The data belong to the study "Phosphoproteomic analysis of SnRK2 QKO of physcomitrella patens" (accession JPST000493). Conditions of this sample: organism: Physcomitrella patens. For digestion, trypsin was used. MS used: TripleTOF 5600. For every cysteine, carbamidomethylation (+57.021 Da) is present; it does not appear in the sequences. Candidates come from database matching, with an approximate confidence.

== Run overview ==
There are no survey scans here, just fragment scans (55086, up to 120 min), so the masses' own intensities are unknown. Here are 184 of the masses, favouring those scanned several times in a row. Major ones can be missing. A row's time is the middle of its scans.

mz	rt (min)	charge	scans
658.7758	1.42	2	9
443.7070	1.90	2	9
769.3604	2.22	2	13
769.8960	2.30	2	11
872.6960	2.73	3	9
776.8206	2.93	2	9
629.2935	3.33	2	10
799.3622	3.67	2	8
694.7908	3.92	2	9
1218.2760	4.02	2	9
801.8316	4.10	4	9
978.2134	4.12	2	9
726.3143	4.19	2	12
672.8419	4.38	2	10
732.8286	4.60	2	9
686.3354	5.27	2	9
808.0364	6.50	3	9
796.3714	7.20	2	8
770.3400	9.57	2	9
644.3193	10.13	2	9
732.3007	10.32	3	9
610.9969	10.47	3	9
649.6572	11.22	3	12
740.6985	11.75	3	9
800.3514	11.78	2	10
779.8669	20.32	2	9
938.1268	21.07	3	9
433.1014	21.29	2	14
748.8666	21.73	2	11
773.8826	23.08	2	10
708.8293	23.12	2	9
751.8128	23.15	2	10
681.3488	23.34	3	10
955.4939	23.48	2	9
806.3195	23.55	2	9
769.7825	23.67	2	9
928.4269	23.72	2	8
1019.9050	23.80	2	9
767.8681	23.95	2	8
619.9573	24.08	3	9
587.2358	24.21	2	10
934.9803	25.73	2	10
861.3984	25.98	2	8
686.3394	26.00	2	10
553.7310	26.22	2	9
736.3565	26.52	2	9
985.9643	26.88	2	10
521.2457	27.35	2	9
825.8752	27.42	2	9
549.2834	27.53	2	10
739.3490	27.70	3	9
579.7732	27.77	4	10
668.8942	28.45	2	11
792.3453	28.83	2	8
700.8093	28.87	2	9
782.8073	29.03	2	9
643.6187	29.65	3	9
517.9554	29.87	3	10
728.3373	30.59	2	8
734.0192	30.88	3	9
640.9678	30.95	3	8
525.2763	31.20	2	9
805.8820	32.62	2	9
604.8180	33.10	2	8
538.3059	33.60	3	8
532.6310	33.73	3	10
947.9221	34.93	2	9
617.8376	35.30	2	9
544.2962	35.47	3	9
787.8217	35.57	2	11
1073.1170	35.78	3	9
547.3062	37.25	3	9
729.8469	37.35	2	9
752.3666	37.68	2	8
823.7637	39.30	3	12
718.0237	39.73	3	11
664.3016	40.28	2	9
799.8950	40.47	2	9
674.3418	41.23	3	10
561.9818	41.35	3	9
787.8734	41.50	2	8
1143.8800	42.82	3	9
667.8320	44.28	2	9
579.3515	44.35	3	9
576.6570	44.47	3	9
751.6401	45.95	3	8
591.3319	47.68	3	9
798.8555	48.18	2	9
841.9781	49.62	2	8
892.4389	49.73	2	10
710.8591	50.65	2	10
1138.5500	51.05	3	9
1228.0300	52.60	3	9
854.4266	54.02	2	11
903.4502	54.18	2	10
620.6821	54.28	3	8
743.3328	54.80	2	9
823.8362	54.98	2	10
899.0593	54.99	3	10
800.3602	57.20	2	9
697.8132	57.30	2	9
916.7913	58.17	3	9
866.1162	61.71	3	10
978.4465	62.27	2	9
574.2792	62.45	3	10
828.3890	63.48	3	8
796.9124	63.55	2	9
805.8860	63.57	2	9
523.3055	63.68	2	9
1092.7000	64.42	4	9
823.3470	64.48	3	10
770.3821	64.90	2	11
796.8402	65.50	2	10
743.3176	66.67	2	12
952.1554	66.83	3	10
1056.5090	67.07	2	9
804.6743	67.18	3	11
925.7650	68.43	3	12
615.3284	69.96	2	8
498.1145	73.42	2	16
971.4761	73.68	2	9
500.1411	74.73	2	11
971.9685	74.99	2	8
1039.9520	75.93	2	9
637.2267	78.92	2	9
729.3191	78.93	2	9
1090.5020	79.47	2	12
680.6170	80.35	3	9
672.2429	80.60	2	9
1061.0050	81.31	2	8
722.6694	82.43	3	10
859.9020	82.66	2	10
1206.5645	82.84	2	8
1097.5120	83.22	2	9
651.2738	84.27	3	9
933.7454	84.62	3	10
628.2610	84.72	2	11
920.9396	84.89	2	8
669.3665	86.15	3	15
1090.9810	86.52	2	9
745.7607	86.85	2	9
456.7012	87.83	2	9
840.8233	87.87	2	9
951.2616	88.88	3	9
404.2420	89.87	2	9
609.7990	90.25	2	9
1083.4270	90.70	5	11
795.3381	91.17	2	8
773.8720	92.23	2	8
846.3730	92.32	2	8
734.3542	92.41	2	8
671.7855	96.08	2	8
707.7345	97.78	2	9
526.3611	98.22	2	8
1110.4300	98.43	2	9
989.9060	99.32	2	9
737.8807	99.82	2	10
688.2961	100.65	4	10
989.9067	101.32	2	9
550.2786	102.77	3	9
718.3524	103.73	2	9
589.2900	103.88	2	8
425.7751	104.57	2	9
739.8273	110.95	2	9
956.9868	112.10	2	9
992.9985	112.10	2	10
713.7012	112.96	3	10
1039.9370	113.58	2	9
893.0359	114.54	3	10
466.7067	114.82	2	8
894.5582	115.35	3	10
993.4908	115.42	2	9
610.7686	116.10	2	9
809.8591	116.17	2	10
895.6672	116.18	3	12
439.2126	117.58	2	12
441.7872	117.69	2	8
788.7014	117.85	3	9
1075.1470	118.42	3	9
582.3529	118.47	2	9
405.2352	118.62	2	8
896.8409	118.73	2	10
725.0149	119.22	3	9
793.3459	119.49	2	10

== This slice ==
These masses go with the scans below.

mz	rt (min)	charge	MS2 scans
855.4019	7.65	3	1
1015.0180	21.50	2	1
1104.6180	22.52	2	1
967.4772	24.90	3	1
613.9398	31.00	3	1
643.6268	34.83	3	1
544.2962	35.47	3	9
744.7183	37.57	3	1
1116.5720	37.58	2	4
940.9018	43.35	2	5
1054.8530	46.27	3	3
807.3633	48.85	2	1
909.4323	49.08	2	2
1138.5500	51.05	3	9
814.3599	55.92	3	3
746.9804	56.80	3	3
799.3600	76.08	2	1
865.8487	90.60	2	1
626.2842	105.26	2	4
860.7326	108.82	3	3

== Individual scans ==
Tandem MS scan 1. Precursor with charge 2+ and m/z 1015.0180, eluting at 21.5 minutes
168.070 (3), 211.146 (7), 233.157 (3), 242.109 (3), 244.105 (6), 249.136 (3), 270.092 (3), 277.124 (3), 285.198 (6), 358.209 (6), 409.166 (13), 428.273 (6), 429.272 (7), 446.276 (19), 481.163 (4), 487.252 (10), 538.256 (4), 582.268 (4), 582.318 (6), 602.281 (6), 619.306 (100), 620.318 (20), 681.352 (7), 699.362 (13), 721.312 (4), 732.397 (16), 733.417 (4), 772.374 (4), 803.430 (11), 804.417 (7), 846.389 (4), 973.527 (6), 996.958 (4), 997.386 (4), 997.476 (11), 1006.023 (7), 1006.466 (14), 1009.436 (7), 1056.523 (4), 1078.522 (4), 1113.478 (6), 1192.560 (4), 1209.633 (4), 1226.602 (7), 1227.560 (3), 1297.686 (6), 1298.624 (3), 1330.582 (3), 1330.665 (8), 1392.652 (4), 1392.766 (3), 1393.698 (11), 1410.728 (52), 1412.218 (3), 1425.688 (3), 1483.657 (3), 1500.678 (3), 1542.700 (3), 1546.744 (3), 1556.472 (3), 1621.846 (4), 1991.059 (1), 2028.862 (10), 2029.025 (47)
Proposed peptide: SVNADLVDQNGIAIPLFEN
Probability correct: 90%
Explained peaks: 211.146 (int IP) | 358.209 (int PLF) | 409.166 (y3) | 487.252 (int PLFE) | 602.281 (y5-NH3) | 619.306 (y5) | 681.352 (b7-H2O) | 699.362 (b7) | 732.397 (y6) | 803.430 (y7) | 973.527 (y9) | 1006.023 (prec-H2O^2) | 1226.602 (b12) | 1330.665 (y12) | 1393.698 (b14-NH3) | 1410.728 (b14) | 2029.025 (prec)

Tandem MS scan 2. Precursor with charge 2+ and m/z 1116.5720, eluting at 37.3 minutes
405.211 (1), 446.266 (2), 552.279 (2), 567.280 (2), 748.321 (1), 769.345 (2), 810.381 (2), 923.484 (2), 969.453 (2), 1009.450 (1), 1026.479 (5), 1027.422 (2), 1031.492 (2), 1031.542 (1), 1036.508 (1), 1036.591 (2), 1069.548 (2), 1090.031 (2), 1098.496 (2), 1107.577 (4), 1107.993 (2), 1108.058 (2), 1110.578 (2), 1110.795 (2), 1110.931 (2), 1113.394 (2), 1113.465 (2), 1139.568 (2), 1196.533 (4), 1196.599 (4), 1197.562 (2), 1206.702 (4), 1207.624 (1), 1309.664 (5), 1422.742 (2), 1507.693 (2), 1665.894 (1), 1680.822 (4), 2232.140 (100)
Proposed peptide: LGPNGIEEILGLGSLSDYEQK
Probability correct: 90%
Explained peaks: 567.280 (y4) | 769.345 (y6) | 923.484 (b9) | 969.453 (y8) | 1009.450 (y9-NH3) | 1026.479 (y9) | 1107.577 (prec-H2O^2) | 1108.058 (prec-NH3^2) | 1139.568 (y10) | 1196.599 (y11) | 1309.664 (y12) | 1422.742 (y13) | 1665.894 (b17) | 1680.822 (y15) | 2232.140 (prec)

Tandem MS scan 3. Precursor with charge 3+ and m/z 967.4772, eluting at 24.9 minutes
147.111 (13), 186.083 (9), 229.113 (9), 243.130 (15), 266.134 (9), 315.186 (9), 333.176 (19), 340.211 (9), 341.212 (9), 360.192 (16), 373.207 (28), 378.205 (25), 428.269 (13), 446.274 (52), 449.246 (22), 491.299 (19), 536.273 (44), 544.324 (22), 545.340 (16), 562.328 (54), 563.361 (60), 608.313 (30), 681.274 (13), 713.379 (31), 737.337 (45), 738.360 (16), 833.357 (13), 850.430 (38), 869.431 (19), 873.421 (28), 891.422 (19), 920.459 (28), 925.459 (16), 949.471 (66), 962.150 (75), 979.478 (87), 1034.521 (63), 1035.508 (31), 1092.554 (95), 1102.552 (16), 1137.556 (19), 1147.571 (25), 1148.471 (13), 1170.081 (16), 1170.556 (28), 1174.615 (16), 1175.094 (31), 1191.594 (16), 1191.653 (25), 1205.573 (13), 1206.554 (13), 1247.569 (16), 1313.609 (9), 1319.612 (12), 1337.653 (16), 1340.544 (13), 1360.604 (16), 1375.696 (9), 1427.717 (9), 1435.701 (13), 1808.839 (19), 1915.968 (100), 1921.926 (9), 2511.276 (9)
Proposed peptide: ITYIAPEGEYSIQDEVIELEFQGEK
Probability correct: 99%
Explained peaks: 147.111 (y1) | 333.176 (y3) | 360.192 (b3-H2O) | 378.205 (b3) | 562.328 (b5) | 608.313 (y5) | 737.337 (y6) | 850.430 (y7) | 873.421 (y15-H2O^2) | 979.478 (y8) | 1092.554 (y9) | 1137.556 (b10) | 1174.615 (y10-NH3) | 1205.573 (y21^2) | 1206.554 (b11-H2O) | 1337.653 (b12) | 1435.701 (y12) | 1808.839 (b16) | 1921.926 (b17)

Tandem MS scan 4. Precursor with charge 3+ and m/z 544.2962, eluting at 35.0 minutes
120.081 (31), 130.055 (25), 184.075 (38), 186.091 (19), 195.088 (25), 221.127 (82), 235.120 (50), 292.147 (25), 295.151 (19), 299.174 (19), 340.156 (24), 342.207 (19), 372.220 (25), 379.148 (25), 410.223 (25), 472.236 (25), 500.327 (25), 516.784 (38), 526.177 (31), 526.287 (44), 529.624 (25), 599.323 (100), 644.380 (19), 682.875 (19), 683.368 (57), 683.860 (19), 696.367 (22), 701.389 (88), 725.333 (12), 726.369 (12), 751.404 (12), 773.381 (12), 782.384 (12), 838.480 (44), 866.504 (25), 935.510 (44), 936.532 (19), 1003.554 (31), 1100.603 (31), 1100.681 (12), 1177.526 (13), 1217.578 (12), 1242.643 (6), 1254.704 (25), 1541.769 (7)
Proposed peptide: unidentified

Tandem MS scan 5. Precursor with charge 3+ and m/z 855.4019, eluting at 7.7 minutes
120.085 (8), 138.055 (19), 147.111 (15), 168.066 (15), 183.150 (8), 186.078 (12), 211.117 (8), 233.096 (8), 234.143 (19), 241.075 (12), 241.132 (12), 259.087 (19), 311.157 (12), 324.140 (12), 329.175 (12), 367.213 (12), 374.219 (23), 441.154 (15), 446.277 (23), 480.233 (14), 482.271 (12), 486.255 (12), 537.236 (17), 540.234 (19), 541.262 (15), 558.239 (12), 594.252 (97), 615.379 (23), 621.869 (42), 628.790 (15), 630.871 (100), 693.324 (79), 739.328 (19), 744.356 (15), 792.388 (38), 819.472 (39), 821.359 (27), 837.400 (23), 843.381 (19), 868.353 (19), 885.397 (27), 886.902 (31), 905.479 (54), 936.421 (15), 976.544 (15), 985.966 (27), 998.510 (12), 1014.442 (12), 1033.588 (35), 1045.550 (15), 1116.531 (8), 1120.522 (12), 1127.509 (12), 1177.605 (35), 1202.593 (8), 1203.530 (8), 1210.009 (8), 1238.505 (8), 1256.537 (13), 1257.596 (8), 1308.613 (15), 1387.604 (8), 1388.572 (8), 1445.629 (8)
Proposed peptide: EAEEVAQQIEEMGGSALVVGGDMSK
Probability correct: 99%
Explained peaks: 147.111 (y1) | 234.143 (y2) | 441.154 (b4-H2O) | 537.236 (y5) | 540.234 (b5-H2O) | 558.239 (b5) | 594.252 (y6) | 693.324 (y7) | 739.328 (b7-H2O) | 792.388 (y8) | 868.353 (b8-NH3) | 885.397 (b8) | 905.479 (y9) | 1045.550 (y11-H2O) | 1127.509 (b10) | 1177.605 (y13) | 1308.613 (y14) | 1387.604 (b12)

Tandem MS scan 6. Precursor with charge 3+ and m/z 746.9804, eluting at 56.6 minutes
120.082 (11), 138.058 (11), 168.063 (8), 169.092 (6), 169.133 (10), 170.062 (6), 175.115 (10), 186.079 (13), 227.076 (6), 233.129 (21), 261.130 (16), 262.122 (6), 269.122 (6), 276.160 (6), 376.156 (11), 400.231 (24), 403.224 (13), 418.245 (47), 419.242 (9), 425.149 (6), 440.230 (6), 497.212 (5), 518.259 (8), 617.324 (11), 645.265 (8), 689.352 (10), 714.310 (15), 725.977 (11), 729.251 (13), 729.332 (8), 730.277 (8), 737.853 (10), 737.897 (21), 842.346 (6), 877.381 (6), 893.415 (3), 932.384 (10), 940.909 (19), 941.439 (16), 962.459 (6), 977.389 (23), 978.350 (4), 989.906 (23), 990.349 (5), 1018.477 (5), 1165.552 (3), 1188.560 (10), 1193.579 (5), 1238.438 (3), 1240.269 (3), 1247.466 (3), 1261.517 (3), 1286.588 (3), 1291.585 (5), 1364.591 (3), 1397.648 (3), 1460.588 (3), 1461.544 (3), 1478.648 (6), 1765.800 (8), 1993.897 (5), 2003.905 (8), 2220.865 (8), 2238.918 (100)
Proposed peptide: M[+15.9949]LDYEERPES[+79.9663]FEVDVER
Probability correct: 99%
Explained peaks: 120.082 (imm F) | 233.129 (a2) | 261.130 (b2) | 376.156 (b3) | 403.224 (y3) | 518.259 (y4) | 617.324 (y5) | 714.310 (prec-H3PO4^3) | 729.332 (y6-NH3) | 842.346 (y13-NH3^2) | 932.384 (y14^2) | 940.909 (y15-H3PO4^2) | 962.459 (y8-H3PO4) | 989.906 (y15^2) | 1188.560 (y10-H3PO4) | 1765.800 (y14-H3PO4) | 1993.897 (y16-H3PO4) | 2238.918 (prec)

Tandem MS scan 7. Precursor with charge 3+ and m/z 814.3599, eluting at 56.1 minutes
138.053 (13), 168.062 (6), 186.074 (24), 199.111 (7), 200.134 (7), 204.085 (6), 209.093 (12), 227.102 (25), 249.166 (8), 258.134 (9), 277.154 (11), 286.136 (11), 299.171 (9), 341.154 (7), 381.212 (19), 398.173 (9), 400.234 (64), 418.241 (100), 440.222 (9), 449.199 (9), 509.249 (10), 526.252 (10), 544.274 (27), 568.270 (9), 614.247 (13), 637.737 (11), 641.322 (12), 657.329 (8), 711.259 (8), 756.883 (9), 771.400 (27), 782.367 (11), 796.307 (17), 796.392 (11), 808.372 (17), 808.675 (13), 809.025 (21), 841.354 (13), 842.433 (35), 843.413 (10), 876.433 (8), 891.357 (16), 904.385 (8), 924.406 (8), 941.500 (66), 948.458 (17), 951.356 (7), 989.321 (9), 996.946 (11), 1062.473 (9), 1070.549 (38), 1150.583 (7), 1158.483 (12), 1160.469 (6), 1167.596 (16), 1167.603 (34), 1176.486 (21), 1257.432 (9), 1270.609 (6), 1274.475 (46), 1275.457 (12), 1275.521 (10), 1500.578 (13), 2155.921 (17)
Proposed peptide: GDIYS[+79.9663]DSRADNPEVANIYAYK
Probability correct: 65%
Lower-ranked matches: GDIYSDS[+79.9663]RADNPEVANIYAYK [35%]
Localization is not certain.
Explained peaks for the leading candidate: 209.093 (int PE-H2O) | 227.102 (int PE) | 277.154 (int IY) | 286.136 (b3) | 299.171 (int ANI) | 381.212 (y3) | 449.199 (b4) | 544.274 (y4) | 637.737 (b11^2) | 641.322 (y11^2) | 771.400 (y6) | 808.675 (prec-NH3^3) | 842.433 (y7) | 941.500 (y8) | 996.946 (y17^2) | 1070.549 (y9) | 1150.583 (y10-NH3) | 1167.603 (y10) | 1176.486 (b11-H3PO4) | 1257.432 (b11-NH3) | 1274.475 (b11) | 1500.578 (b13) | 2155.921 (y18)

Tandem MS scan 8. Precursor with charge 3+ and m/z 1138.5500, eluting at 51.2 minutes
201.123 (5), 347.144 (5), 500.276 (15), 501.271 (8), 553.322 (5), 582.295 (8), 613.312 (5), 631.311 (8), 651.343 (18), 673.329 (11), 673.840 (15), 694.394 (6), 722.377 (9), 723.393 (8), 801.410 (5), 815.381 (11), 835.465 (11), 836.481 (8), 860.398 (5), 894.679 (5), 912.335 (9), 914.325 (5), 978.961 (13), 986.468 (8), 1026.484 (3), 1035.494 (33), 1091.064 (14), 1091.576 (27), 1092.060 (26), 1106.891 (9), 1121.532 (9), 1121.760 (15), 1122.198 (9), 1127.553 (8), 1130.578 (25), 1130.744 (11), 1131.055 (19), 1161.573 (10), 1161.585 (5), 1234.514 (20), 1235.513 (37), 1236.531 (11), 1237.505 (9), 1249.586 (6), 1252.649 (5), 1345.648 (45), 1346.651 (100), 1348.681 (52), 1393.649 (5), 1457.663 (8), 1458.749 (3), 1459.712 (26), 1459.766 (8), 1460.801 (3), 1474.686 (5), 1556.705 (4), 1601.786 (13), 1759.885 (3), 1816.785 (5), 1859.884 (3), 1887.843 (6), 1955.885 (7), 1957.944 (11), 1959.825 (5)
Proposed peptide: SLEAVMNS[+79.9663]PPQPPTQGVAALPSPEELFNEVGK
Probability correct: 90%
Explained peaks: 201.123 (b2) | 500.276 (b5) | 613.312 (b6-H2O) | 631.311 (b6) | 673.329 (y12^2) | 912.335 (b8) | 1161.573 (y10) | 1234.514 (b11) | 1345.648 (y12) | 1457.663 (y27^2) | 1458.749 (y13) | 1955.885 (b19)

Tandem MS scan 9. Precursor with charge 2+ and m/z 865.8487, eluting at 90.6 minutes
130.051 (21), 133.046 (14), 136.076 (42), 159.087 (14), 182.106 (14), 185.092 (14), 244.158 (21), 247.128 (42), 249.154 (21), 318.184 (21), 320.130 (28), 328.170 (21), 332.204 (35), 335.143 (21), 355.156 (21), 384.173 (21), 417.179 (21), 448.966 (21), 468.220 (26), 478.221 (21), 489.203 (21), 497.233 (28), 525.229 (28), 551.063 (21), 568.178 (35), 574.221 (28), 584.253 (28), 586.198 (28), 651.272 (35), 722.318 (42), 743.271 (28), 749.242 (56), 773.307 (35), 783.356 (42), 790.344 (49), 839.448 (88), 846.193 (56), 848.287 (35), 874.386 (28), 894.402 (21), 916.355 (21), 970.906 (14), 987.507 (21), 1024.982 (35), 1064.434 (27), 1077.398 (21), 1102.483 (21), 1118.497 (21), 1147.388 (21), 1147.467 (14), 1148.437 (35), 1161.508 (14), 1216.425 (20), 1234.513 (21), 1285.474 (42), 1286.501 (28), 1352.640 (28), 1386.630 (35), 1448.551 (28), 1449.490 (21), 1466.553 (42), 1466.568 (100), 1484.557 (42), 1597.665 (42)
Proposed peptide: SPYS[+79.9663]AYAQQASSYLD
Probability correct: 65%
Lower-ranked matches: S[+79.9663]PYSAYAQQASSYLD [30%]
Localization is not certain.
Explained peaks for the leading candidate: 136.076 (imm Y) | 185.092 (b2) | 247.128 (y2) | 417.179 (b4-H3PO4) | 497.233 (y4) | 568.178 (b5-H2O) | 584.253 (y5) | 586.198 (b5) | 651.272 (b6-H3PO4) | 722.318 (b7-H3PO4) | 749.242 (b6) | 783.356 (y7) | 1147.467 (b10) | 1466.568 (b13-H2O) | 1484.557 (b13) | 1597.665 (b14)

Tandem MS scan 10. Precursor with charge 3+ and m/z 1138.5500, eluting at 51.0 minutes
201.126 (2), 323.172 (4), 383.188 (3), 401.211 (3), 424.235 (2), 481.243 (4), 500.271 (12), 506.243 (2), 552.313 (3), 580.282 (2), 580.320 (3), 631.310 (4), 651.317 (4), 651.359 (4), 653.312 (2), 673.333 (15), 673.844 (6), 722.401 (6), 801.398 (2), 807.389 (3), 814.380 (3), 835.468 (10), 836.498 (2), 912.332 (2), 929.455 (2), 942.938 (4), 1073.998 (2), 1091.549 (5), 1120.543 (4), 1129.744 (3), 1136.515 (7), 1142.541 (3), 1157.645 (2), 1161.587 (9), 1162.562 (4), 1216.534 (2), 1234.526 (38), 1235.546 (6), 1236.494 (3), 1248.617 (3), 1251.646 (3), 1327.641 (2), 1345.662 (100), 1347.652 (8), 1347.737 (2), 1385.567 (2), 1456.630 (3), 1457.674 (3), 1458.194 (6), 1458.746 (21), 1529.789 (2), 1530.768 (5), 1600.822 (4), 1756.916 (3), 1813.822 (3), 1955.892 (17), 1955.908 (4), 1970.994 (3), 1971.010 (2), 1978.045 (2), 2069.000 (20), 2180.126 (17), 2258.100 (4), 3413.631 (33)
Same precursor as scan 8 and at about the same time. The peaks in common include that scan's b6, b11, b19, y10, y12, y12^2, y13 and y27^2.
Proposed peptide: SLEAVMNS[+79.9663]PPQPPTQGVAALPSPEELFNEVGK
Probability correct: 90%
Explained peaks: 201.126 (b2) | 323.172 (int PPQ) | 383.188 (b4-H2O) | 481.243 (int PPTQG) | 500.271 (b5) | 631.310 (b6) | 653.312 (int PSPEEL) | 673.333 (y12^2) | 814.380 (b8-H3PO4) | 1161.587 (y10) | 1234.526 (b11) | 1248.617 (y11) | 1251.646 (y24^2) | 1327.641 (y12-H2O) | 1345.662 (y12) | 1457.674 (y27^2) | 1458.746 (y13) | 1529.789 (y14) | 1600.822 (y15) | 1756.916 (y17) | 1813.822 (b17) | 1955.892 (b19) | 1970.994 (b20-H3PO4) | 2069.000 (b20) | 2180.126 (y21) | 3413.631 (prec)

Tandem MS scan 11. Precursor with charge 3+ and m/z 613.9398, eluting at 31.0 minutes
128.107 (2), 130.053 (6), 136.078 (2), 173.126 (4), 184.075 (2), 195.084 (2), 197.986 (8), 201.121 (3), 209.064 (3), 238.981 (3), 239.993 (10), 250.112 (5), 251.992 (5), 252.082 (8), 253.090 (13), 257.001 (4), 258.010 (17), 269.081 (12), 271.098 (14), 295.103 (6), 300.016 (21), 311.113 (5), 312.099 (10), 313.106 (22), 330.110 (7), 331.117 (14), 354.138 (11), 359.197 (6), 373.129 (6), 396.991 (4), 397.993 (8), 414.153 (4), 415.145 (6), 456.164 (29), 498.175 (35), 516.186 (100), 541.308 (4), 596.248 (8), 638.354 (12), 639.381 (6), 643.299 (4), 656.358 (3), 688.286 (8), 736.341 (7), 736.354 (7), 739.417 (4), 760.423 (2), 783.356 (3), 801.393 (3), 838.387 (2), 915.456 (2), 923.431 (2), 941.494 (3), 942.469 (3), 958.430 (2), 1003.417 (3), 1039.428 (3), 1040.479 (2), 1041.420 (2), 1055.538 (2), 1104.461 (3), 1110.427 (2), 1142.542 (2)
Proposed peptide: SLEDENISDTPLS[+79.9663]PSR
Probability correct: 90%
Explained peaks: 173.126 (a2) | 201.121 (b2) | 359.197 (y3) | 541.308 (y5-H3PO4) | 638.354 (y6-H3PO4) | 688.286 (b6) | 736.341 (y6) | 739.417 (y7-H3PO4) | 783.356 (b7-H2O) | 1003.417 (b9) | 1039.428 (y9) | 1104.461 (b10)

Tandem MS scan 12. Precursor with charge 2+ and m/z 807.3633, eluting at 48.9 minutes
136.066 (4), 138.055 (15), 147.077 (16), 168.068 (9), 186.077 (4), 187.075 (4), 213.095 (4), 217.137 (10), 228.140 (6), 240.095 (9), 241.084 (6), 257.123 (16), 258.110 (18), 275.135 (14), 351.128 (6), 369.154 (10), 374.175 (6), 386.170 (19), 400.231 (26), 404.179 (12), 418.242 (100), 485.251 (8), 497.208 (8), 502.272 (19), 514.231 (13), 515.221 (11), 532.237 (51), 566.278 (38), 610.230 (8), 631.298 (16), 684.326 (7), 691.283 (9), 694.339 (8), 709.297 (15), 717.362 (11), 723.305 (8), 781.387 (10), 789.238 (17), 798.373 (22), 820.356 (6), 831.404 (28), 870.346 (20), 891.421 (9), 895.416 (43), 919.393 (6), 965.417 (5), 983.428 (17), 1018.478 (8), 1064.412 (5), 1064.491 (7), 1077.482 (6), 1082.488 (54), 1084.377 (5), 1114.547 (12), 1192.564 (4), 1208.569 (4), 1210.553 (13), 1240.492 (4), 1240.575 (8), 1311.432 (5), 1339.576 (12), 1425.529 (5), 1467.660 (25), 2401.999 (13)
Proposed peptide: LMEYGEM[+15.9949]LVQEQQ
Probability correct: 99%
Explained peaks: 147.077 (y1) | 217.137 (a2) | 257.123 (y2-H2O) | 258.110 (y2-NH3) | 275.135 (y2) | 374.175 (b3) | 386.170 (y3-H2O) | 404.179 (y3) | 514.231 (y4-H2O) | 532.237 (y4) | 631.298 (y5) | 723.305 (b6) | 798.373 (prec-H2O^2) | 870.346 (b7) | 891.421 (y7) | 965.417 (b8-H2O) | 983.428 (b8) | 1064.491 (b9-H2O) | 1077.482 (y9) | 1082.488 (b9) | 1210.553 (b10) | 1240.575 (y10) | 1339.576 (b11) | 1467.660 (b12)

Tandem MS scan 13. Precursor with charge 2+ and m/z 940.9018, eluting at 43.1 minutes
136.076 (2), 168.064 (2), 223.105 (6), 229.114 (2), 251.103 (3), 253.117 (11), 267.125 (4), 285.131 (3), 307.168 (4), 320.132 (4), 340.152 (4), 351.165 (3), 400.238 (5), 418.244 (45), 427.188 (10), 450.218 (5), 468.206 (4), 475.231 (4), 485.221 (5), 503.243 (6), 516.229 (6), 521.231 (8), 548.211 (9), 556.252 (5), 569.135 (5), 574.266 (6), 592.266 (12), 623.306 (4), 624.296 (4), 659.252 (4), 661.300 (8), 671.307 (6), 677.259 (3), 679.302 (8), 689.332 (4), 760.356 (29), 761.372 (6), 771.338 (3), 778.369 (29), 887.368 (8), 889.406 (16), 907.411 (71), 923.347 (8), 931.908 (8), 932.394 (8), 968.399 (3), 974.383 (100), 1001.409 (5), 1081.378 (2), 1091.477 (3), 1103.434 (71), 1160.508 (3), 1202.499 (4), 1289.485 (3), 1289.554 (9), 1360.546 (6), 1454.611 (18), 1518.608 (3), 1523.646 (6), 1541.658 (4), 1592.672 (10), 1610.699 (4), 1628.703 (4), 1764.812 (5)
Proposed peptide: FGASSAASVEPSS[+79.9663]PVSSYA
Probability correct: 75%
Lower-ranked matches: FGASSAASVEPS[+79.9663]SPVSSYA [20%]
Localization is not certain.
Explained peaks for the leading candidate: 136.076 (imm Y) | 223.105 (int SY-CO) | 251.103 (int SY) | 253.117 (y2) | 340.152 (y3) | 427.188 (y4) | 521.231 (b6) | 548.211 (int PSS[+79.9663]PV) | 574.266 (b7-H2O) | 592.266 (b7) | 623.306 (y6) | 661.300 (b8-H2O) | 679.302 (b8) | 760.356 (b9-H2O) | 778.369 (b9) | 889.406 (b10-H2O) | 907.411 (b10) | 931.908 (prec-H2O^2) | 932.394 (prec-NH3^2) | 974.383 (y9) | 1103.434 (y10) | 1160.508 (b13-H3PO4) | 1202.499 (y11) | 1289.554 (y12) | 1360.546 (y13) | 1454.611 (b15) | 1518.608 (y15) | 1523.646 (b16-H2O) | 1541.658 (b16) | 1610.699 (b17-H2O) | 1628.703 (b17)

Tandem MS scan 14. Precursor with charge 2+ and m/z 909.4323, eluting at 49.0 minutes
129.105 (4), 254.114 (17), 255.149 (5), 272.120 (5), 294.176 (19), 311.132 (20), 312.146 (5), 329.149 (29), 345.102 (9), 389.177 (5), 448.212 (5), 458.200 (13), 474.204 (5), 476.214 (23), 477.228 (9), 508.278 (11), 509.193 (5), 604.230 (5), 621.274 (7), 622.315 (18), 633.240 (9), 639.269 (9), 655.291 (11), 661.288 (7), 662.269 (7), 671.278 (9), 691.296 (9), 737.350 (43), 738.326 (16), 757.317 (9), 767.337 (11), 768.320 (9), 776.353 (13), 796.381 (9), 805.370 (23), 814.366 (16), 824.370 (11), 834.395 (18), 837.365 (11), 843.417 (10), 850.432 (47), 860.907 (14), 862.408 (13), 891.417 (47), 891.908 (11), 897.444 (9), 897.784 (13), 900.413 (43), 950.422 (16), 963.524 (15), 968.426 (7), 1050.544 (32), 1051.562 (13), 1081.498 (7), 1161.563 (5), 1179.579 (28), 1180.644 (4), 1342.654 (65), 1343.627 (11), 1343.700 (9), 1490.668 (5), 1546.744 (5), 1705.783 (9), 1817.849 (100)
Proposed peptide: [+42.0106]-AGTGFYESILDNDVFK
Probability correct: 99%
Explained peaks: 254.114 (b3-H2O) | 272.120 (b3) | 294.176 (y2) | 311.132 (b4-H2O) | 329.149 (b4) | 345.102 (int DND) | 458.200 (b5-H2O) | 476.214 (b5) | 508.278 (y4) | 621.274 (b6-H2O) | 622.315 (y5) | 639.269 (b6) | 737.350 (y6) | 768.320 (b7) | 850.432 (y7) | 900.413 (prec-H2O^2) | 950.422 (b9-H2O) | 963.524 (y8) | 968.426 (b9) | 1050.544 (y9) | 1161.563 (y10-H2O) | 1179.579 (y10) | 1342.654 (y11) | 1546.744 (y13) | 1817.849 (prec)

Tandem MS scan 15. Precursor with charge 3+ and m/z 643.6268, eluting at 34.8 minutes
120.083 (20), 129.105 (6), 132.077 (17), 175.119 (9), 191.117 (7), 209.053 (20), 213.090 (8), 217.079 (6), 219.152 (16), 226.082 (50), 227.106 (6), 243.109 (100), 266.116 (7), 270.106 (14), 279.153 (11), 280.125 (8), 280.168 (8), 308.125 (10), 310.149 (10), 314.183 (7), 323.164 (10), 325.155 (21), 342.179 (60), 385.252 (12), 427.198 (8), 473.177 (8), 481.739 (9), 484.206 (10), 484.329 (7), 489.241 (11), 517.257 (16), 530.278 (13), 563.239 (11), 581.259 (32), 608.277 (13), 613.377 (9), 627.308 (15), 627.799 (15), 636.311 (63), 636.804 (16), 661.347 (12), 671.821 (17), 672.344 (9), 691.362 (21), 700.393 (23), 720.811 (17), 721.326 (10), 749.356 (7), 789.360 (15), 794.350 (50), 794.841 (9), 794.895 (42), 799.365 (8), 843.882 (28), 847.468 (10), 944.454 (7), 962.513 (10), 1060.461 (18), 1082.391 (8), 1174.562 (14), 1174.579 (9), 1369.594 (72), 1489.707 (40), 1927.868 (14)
Proposed peptide: NQVFAPPDGVDGSS[+79.9663]FRR
Probability correct: 55%
Lower-ranked matches: NQVFAPPDGVDGS[+79.9663]SFRR [40%]
Localization is not certain.
Explained peaks for the leading candidate: 120.083 (imm F) | 175.119 (y1) | 226.082 (b2-NH3) | 243.109 (b2) | 270.106 (int PDG) | 314.183 (a3) | 325.155 (b3-NH3) | 342.179 (b3) | 481.739 (y9-H3PO4^2) | 484.206 (int PDGVD) | 489.241 (b4) | 581.259 (int PPDGVD) | 636.311 (y12-H3PO4^2) | 671.821 (y13-H3PO4^2) | 691.362 (y6-H3PO4) | 720.811 (y13^2) | 794.350 (y14^2) | 794.895 (y15-H3PO4^2) | 843.882 (y15^2) | 1060.461 (y9) | 1174.562 (y11-H3PO4) | 1369.594 (y12) | 1489.707 (y14-H3PO4)

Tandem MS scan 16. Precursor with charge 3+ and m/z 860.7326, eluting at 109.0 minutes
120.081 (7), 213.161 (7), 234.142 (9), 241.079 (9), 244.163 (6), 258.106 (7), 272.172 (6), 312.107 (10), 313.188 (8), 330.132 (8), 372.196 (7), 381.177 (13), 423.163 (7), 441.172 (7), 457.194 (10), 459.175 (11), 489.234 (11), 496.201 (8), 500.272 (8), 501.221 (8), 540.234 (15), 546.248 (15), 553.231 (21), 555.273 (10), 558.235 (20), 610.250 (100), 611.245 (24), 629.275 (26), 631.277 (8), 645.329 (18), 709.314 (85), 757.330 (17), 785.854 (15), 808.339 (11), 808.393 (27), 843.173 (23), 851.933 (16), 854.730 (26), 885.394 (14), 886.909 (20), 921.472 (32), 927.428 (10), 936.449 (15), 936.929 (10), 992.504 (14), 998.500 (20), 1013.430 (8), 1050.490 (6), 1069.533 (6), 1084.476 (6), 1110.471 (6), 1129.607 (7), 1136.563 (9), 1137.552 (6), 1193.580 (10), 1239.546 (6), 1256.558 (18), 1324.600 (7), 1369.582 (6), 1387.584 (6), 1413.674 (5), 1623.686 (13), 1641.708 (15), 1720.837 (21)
Relative to scan 5, this peptide measures about 15.99 Da heavier. Recurring here: scan 5's b5, b8, b12 and y2. Shifted by that mass: that scan's y5 to 553.231, y6 to 610.250, y7 to 709.314, y8 to 808.393, y9 to 921.472.
Proposed peptide: EAEEVAQQIEEMGGSALVVGGDM[+15.9949]SK
Probability correct: 99%
Explained peaks: 213.161 (int LV) | 234.142 (y2) | 313.188 (int VVGG) | 330.132 (b3) | 381.177 (y3) | 459.175 (b4) | 496.201 (y4) | 540.234 (b5-H2O) | 546.248 (y6-CH4SO) | 553.231 (y5) | 558.235 (b5) | 610.250 (y6) | 629.275 (b6) | 709.314 (y7) | 757.330 (b7) | 808.393 (y8) | 854.730 (prec-H2O^3) | 885.394 (b8) | 921.472 (y9) | 992.504 (y10) | 1136.563 (y12) | 1193.580 (y13) | 1239.546 (b11-NH3) | 1256.558 (b11) | 1324.600 (y14) | 1369.582 (b12-H2O) | 1387.584 (b12) | 1641.708 (b16-H2O)

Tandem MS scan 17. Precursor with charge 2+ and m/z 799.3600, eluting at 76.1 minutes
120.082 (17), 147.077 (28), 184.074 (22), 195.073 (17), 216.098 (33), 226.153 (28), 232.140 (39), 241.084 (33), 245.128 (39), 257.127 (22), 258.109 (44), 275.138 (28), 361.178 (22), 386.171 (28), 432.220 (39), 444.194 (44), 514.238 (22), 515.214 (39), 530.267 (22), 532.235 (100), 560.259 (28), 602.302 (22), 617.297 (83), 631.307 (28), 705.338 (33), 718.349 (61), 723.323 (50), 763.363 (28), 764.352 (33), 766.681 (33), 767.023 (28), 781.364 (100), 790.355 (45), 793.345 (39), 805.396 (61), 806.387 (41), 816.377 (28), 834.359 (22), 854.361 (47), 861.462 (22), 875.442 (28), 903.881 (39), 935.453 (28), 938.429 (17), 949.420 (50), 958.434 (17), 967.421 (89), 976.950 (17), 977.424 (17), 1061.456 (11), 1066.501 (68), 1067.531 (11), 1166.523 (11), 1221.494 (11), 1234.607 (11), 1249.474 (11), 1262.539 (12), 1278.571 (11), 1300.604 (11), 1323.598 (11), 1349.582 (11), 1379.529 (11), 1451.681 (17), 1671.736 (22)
Against scan 12, the neutral mass is about 16.01 Da lighter. Recurring here: scan 12's y1, y2, y4 and y5. Shifted by that mass: that scan's b8 to 967.421, b9 to 1066.501, b11 to 1323.598, b12 to 1451.681.
Proposed peptide: LMEYGEMLVQEQQ
Probability correct: 90%
Explained peaks: 147.077 (y1) | 245.128 (b2) | 257.127 (y2-H2O) | 258.109 (y2-NH3) | 275.138 (y2) | 386.171 (y3-H2O) | 515.214 (y4-NH3) | 532.235 (y4) | 631.307 (y5) | 790.355 (prec-H2O^2) | 875.442 (y7) | 949.420 (b8-H2O) | 967.421 (b8) | 1066.501 (b9) | 1323.598 (b11) | 1451.681 (b12)

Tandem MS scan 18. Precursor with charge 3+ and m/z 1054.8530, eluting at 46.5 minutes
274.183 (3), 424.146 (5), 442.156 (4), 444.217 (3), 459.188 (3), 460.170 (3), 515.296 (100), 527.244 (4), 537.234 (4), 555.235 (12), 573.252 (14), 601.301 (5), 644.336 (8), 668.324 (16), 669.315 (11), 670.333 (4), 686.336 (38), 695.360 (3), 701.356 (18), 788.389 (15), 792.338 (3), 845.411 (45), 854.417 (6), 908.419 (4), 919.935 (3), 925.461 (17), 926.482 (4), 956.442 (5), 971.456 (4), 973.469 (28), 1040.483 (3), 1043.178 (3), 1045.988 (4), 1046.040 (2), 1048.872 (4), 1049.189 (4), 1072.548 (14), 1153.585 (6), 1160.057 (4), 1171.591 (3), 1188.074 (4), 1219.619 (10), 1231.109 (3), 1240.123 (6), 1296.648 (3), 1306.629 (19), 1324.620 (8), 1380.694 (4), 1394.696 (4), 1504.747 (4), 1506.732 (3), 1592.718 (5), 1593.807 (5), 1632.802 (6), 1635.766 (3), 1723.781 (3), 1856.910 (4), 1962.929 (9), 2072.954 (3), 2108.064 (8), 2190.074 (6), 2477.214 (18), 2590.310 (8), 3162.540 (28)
Proposed peptide: EENSILPAAMPQVFESISFVQGSGEPGSVR
Probability correct: 99%
Explained peaks: 274.183 (y2) | 442.156 (b4-H2O) | 460.170 (b4) | 515.296 (y5) | 555.235 (b5-H2O) | 573.252 (b5) | 601.301 (y12-H2O^2) | 644.336 (y6) | 668.324 (b6-H2O) | 669.315 (b6-NH3) | 686.336 (b6) | 701.356 (y7) | 788.389 (y8) | 845.411 (y9) | 854.417 (b8) | 908.419 (b9-NH3) | 925.461 (b9) | 956.442 (y10-NH3) | 973.469 (y10) | 1049.189 (prec-NH3^3) | 1072.548 (y11) | 1219.619 (y12) | 1306.629 (y13) | 1380.694 (b13) | 1506.732 (y15) | 1635.766 (y16) | 1856.910 (b17) | 2190.074 (b20) | 2477.214 (y24) | 2590.310 (y25) | 3162.540 (prec)

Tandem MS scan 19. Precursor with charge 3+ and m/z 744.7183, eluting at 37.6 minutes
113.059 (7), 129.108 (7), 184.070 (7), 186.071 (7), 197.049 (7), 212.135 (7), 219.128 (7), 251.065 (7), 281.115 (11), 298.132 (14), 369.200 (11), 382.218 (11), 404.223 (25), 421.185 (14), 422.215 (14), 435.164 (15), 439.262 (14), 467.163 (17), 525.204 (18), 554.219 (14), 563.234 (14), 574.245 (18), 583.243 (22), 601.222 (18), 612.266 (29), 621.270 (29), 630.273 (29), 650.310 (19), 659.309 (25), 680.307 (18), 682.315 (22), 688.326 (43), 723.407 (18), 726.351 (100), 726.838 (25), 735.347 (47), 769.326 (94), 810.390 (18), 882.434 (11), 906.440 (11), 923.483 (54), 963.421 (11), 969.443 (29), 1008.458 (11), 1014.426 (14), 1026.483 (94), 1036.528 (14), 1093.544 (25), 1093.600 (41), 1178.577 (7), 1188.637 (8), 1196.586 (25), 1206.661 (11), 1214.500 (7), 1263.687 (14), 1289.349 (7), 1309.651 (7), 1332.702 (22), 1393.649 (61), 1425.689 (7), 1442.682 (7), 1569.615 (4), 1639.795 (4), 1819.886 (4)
The same neutral mass as scan 2, at another charge and at about the same time. The peaks in common include that scan's b9, y8, y9, y11 and y12.
Proposed peptide: LGPNGIEEILGLGSLSDYEQK
Probability correct: 90%
Explained peaks: 682.315 (y5) | 769.326 (y6) | 810.390 (b8) | 882.434 (y7) | 906.440 (b9-NH3) | 923.483 (b9) | 969.443 (y8) | 1008.458 (y9-H2O) | 1026.483 (y9) | 1093.600 (b11) | 1178.577 (y11-H2O) | 1196.586 (y11) | 1206.661 (b12) | 1263.687 (b13) | 1309.651 (y12) | 1332.702 (b14-H2O)

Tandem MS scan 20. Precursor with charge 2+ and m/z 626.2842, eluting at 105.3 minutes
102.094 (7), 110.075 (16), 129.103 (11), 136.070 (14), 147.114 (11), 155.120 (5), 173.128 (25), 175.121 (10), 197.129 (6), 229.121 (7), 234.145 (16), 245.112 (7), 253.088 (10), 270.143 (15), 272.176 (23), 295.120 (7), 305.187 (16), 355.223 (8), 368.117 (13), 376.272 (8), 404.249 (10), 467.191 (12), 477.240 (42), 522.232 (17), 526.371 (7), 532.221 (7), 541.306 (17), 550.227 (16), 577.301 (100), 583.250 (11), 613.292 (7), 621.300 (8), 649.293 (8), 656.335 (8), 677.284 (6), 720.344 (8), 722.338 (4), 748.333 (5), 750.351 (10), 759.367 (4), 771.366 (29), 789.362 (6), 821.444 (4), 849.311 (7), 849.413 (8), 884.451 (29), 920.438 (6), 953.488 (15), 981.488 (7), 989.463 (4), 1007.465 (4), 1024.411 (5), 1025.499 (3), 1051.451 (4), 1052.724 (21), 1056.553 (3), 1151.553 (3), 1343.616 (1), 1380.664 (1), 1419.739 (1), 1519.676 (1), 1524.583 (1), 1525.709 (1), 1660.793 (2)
Proposed peptide: SLS[+79.9663]LDDHVASK
Probability correct: 99%
Explained peaks: 129.103 (y1-H2O) | 147.114 (y1) | 173.128 (a2) | 229.121 (int LD) | 234.145 (y2) | 270.143 (b3-H3PO4) | 305.187 (y3) | 368.117 (b3) | 404.249 (y4) | 467.191 (int DDHV) | 477.240 (y9-H3PO4^2) | 541.306 (y5) | 577.301 (prec-H3PO4^2) | 613.292 (b6-H3PO4) | 656.335 (y6) | 750.351 (b7-H3PO4) | 771.366 (y7) | 849.413 (b8-H3PO4) | 884.451 (y8) | 920.438 (b9-H3PO4) | 1007.465 (b10-H3PO4) | 1051.451 (y9)

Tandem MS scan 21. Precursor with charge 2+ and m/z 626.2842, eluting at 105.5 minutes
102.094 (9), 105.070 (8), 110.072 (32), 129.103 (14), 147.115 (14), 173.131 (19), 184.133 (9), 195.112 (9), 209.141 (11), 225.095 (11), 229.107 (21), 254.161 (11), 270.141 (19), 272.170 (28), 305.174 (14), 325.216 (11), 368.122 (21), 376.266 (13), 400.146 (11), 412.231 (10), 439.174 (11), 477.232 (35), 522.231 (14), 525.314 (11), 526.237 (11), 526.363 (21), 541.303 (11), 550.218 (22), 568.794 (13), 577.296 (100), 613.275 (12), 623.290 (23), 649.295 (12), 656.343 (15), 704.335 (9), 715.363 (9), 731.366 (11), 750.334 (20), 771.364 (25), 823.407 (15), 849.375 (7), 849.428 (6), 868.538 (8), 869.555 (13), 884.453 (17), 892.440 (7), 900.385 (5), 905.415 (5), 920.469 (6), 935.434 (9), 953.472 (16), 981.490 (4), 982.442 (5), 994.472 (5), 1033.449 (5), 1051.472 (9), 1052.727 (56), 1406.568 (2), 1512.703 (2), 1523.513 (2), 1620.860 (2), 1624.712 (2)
The same precursor as scan 20 and at about the same time. The peaks in common include scan 20's b3, y1, y5, y6, y7, y8 and y9.
Proposed peptide: SLS[+79.9663]LDDHVASK
Probability correct: 99%
Explained peaks: 110.072 (imm H) | 129.103 (y1-H2O) | 147.115 (y1) | 173.131 (a2) | 270.141 (b3-H3PO4) | 368.122 (b3) | 477.232 (y9-H3PO4^2) | 526.237 (y9^2) | 541.303 (y5) | 577.296 (prec-H3PO4^2) | 613.275 (b6-H3PO4) | 656.343 (y6) | 750.334 (b7-H3PO4) | 771.364 (y7) | 849.428 (b8-H3PO4) | 884.453 (y8) | 920.469 (b9-H3PO4) | 953.472 (y9-H3PO4) | 1033.449 (y9-H2O) | 1051.472 (y9)

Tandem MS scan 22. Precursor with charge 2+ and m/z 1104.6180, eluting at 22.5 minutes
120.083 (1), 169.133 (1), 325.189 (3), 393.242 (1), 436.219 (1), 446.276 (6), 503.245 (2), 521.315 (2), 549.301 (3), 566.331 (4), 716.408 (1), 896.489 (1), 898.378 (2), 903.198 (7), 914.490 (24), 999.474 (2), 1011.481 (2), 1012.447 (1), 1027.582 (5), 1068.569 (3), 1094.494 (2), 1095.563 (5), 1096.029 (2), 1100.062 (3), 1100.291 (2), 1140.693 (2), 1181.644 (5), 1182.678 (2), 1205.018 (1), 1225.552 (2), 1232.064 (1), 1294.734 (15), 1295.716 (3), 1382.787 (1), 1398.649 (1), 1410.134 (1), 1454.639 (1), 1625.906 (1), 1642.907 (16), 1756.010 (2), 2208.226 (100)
Proposed peptide: AGPVQLPYELLIPTSGPGLTGK
Probability correct: 90%
Explained peaks: 325.189 (b4) | 436.219 (b5-NH3) | 549.301 (b6-NH3) | 566.331 (b6) | 716.408 (y8) | 896.489 (y10-H2O) | 914.490 (y10) | 1027.582 (y11) | 1068.569 (b10) | 1181.644 (b11) | 1294.734 (b12) | 1382.787 (y14) | 1625.906 (y16-NH3) | 1642.907 (y16) | 1756.010 (y17) | 2208.226 (prec)

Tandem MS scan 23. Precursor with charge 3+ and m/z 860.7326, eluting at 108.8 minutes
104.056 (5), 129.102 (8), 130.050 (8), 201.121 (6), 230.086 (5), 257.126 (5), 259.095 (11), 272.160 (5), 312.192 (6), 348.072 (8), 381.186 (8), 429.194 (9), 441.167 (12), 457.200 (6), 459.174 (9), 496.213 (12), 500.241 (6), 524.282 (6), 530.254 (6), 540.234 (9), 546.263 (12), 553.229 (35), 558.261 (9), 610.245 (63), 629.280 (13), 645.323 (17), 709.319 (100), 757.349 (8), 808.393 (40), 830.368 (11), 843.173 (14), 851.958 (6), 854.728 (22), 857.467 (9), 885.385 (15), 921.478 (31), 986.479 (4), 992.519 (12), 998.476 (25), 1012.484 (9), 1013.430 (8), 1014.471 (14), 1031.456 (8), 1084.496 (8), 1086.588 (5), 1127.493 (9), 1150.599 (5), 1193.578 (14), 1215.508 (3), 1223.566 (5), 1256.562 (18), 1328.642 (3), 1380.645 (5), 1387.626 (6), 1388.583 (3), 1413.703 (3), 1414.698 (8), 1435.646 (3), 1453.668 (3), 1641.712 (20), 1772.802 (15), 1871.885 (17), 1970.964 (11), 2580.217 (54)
The same precursor as scan 16 and at about the same time. The peaks in common include scan 16's y4, y5, y6, y7, y8, y9, y10 and y13.
Proposed peptide: EAEEVAQQIEEMGGSALVVGGDM[+15.9949]SK
Probability correct: 99%
Explained peaks: 129.102 (y1-H2O) | 257.126 (int QQ) | 259.095 (int EE) | 272.160 (int SAL) | 381.186 (y3) | 441.167 (b4-H2O) | 459.174 (b4) | 496.213 (y4) | 540.234 (b5-H2O) | 553.229 (y5) | 610.245 (y6) | 629.280 (b6) | 645.323 (y7-CH4SO) | 709.319 (y7) | 757.349 (b7) | 808.393 (y8) | 854.728 (prec-H2O^3) | 885.385 (b8) | 921.478 (y9) | 992.519 (y10) | 998.476 (b9) | 1193.578 (y13) | 1256.562 (b11) | 1387.626 (b12) | 1435.646 (y15-H2O) | 1453.668 (y15) | 1641.712 (b16-H2O) | 1772.802 (b17) | 1871.885 (b18) | 1970.964 (b19)

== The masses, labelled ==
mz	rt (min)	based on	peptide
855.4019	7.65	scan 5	EAEEVAQQIEEMGGSALVVGGDMSK
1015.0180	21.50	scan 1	SVNADLVDQNGIAIPLFEN
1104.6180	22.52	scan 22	AGPVQLPYELLIPTSGPGLTGK
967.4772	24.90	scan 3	ITYIAPEGEYSIQDEVIELEFQGEK
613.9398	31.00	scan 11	SLEDENISDTPLS[+79.9663]PSR
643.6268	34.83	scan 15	NQVFAPPDGVDGSS[+79.9663]FRR (site uncertain)
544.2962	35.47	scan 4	unknown
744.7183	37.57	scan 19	LGPNGIEEILGLGSLSDYEQK
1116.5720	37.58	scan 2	LGPNGIEEILGLGSLSDYEQK
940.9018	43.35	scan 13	FGASSAASVEPSS[+79.9663]PVSSYA (site uncertain)
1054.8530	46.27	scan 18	EENSILPAAMPQVFESISFVQGSGEPGSVR
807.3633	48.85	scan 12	LMEYGEM[+15.9949]LVQEQQ
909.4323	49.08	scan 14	[+42.0106]-AGTGFYESILDNDVFK
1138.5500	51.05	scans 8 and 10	SLEAVMNS[+79.9663]PPQPPTQGVAALPSPEELFNEVGK
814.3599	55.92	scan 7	GDIYS[+79.9663]DSRADNPEVANIYAYK (site uncertain)
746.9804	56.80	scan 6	M[+15.9949]LDYEERPES[+79.9663]FEVDVER
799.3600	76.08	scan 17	LMEYGEMLVQEQQ
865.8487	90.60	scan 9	SPYS[+79.9663]AYAQQASSYLD (site uncertain)
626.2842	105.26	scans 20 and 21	SLS[+79.9663]LDDHVASK
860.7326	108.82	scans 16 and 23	EAEEVAQQIEEMGGSALVVGGDM[+15.9949]SK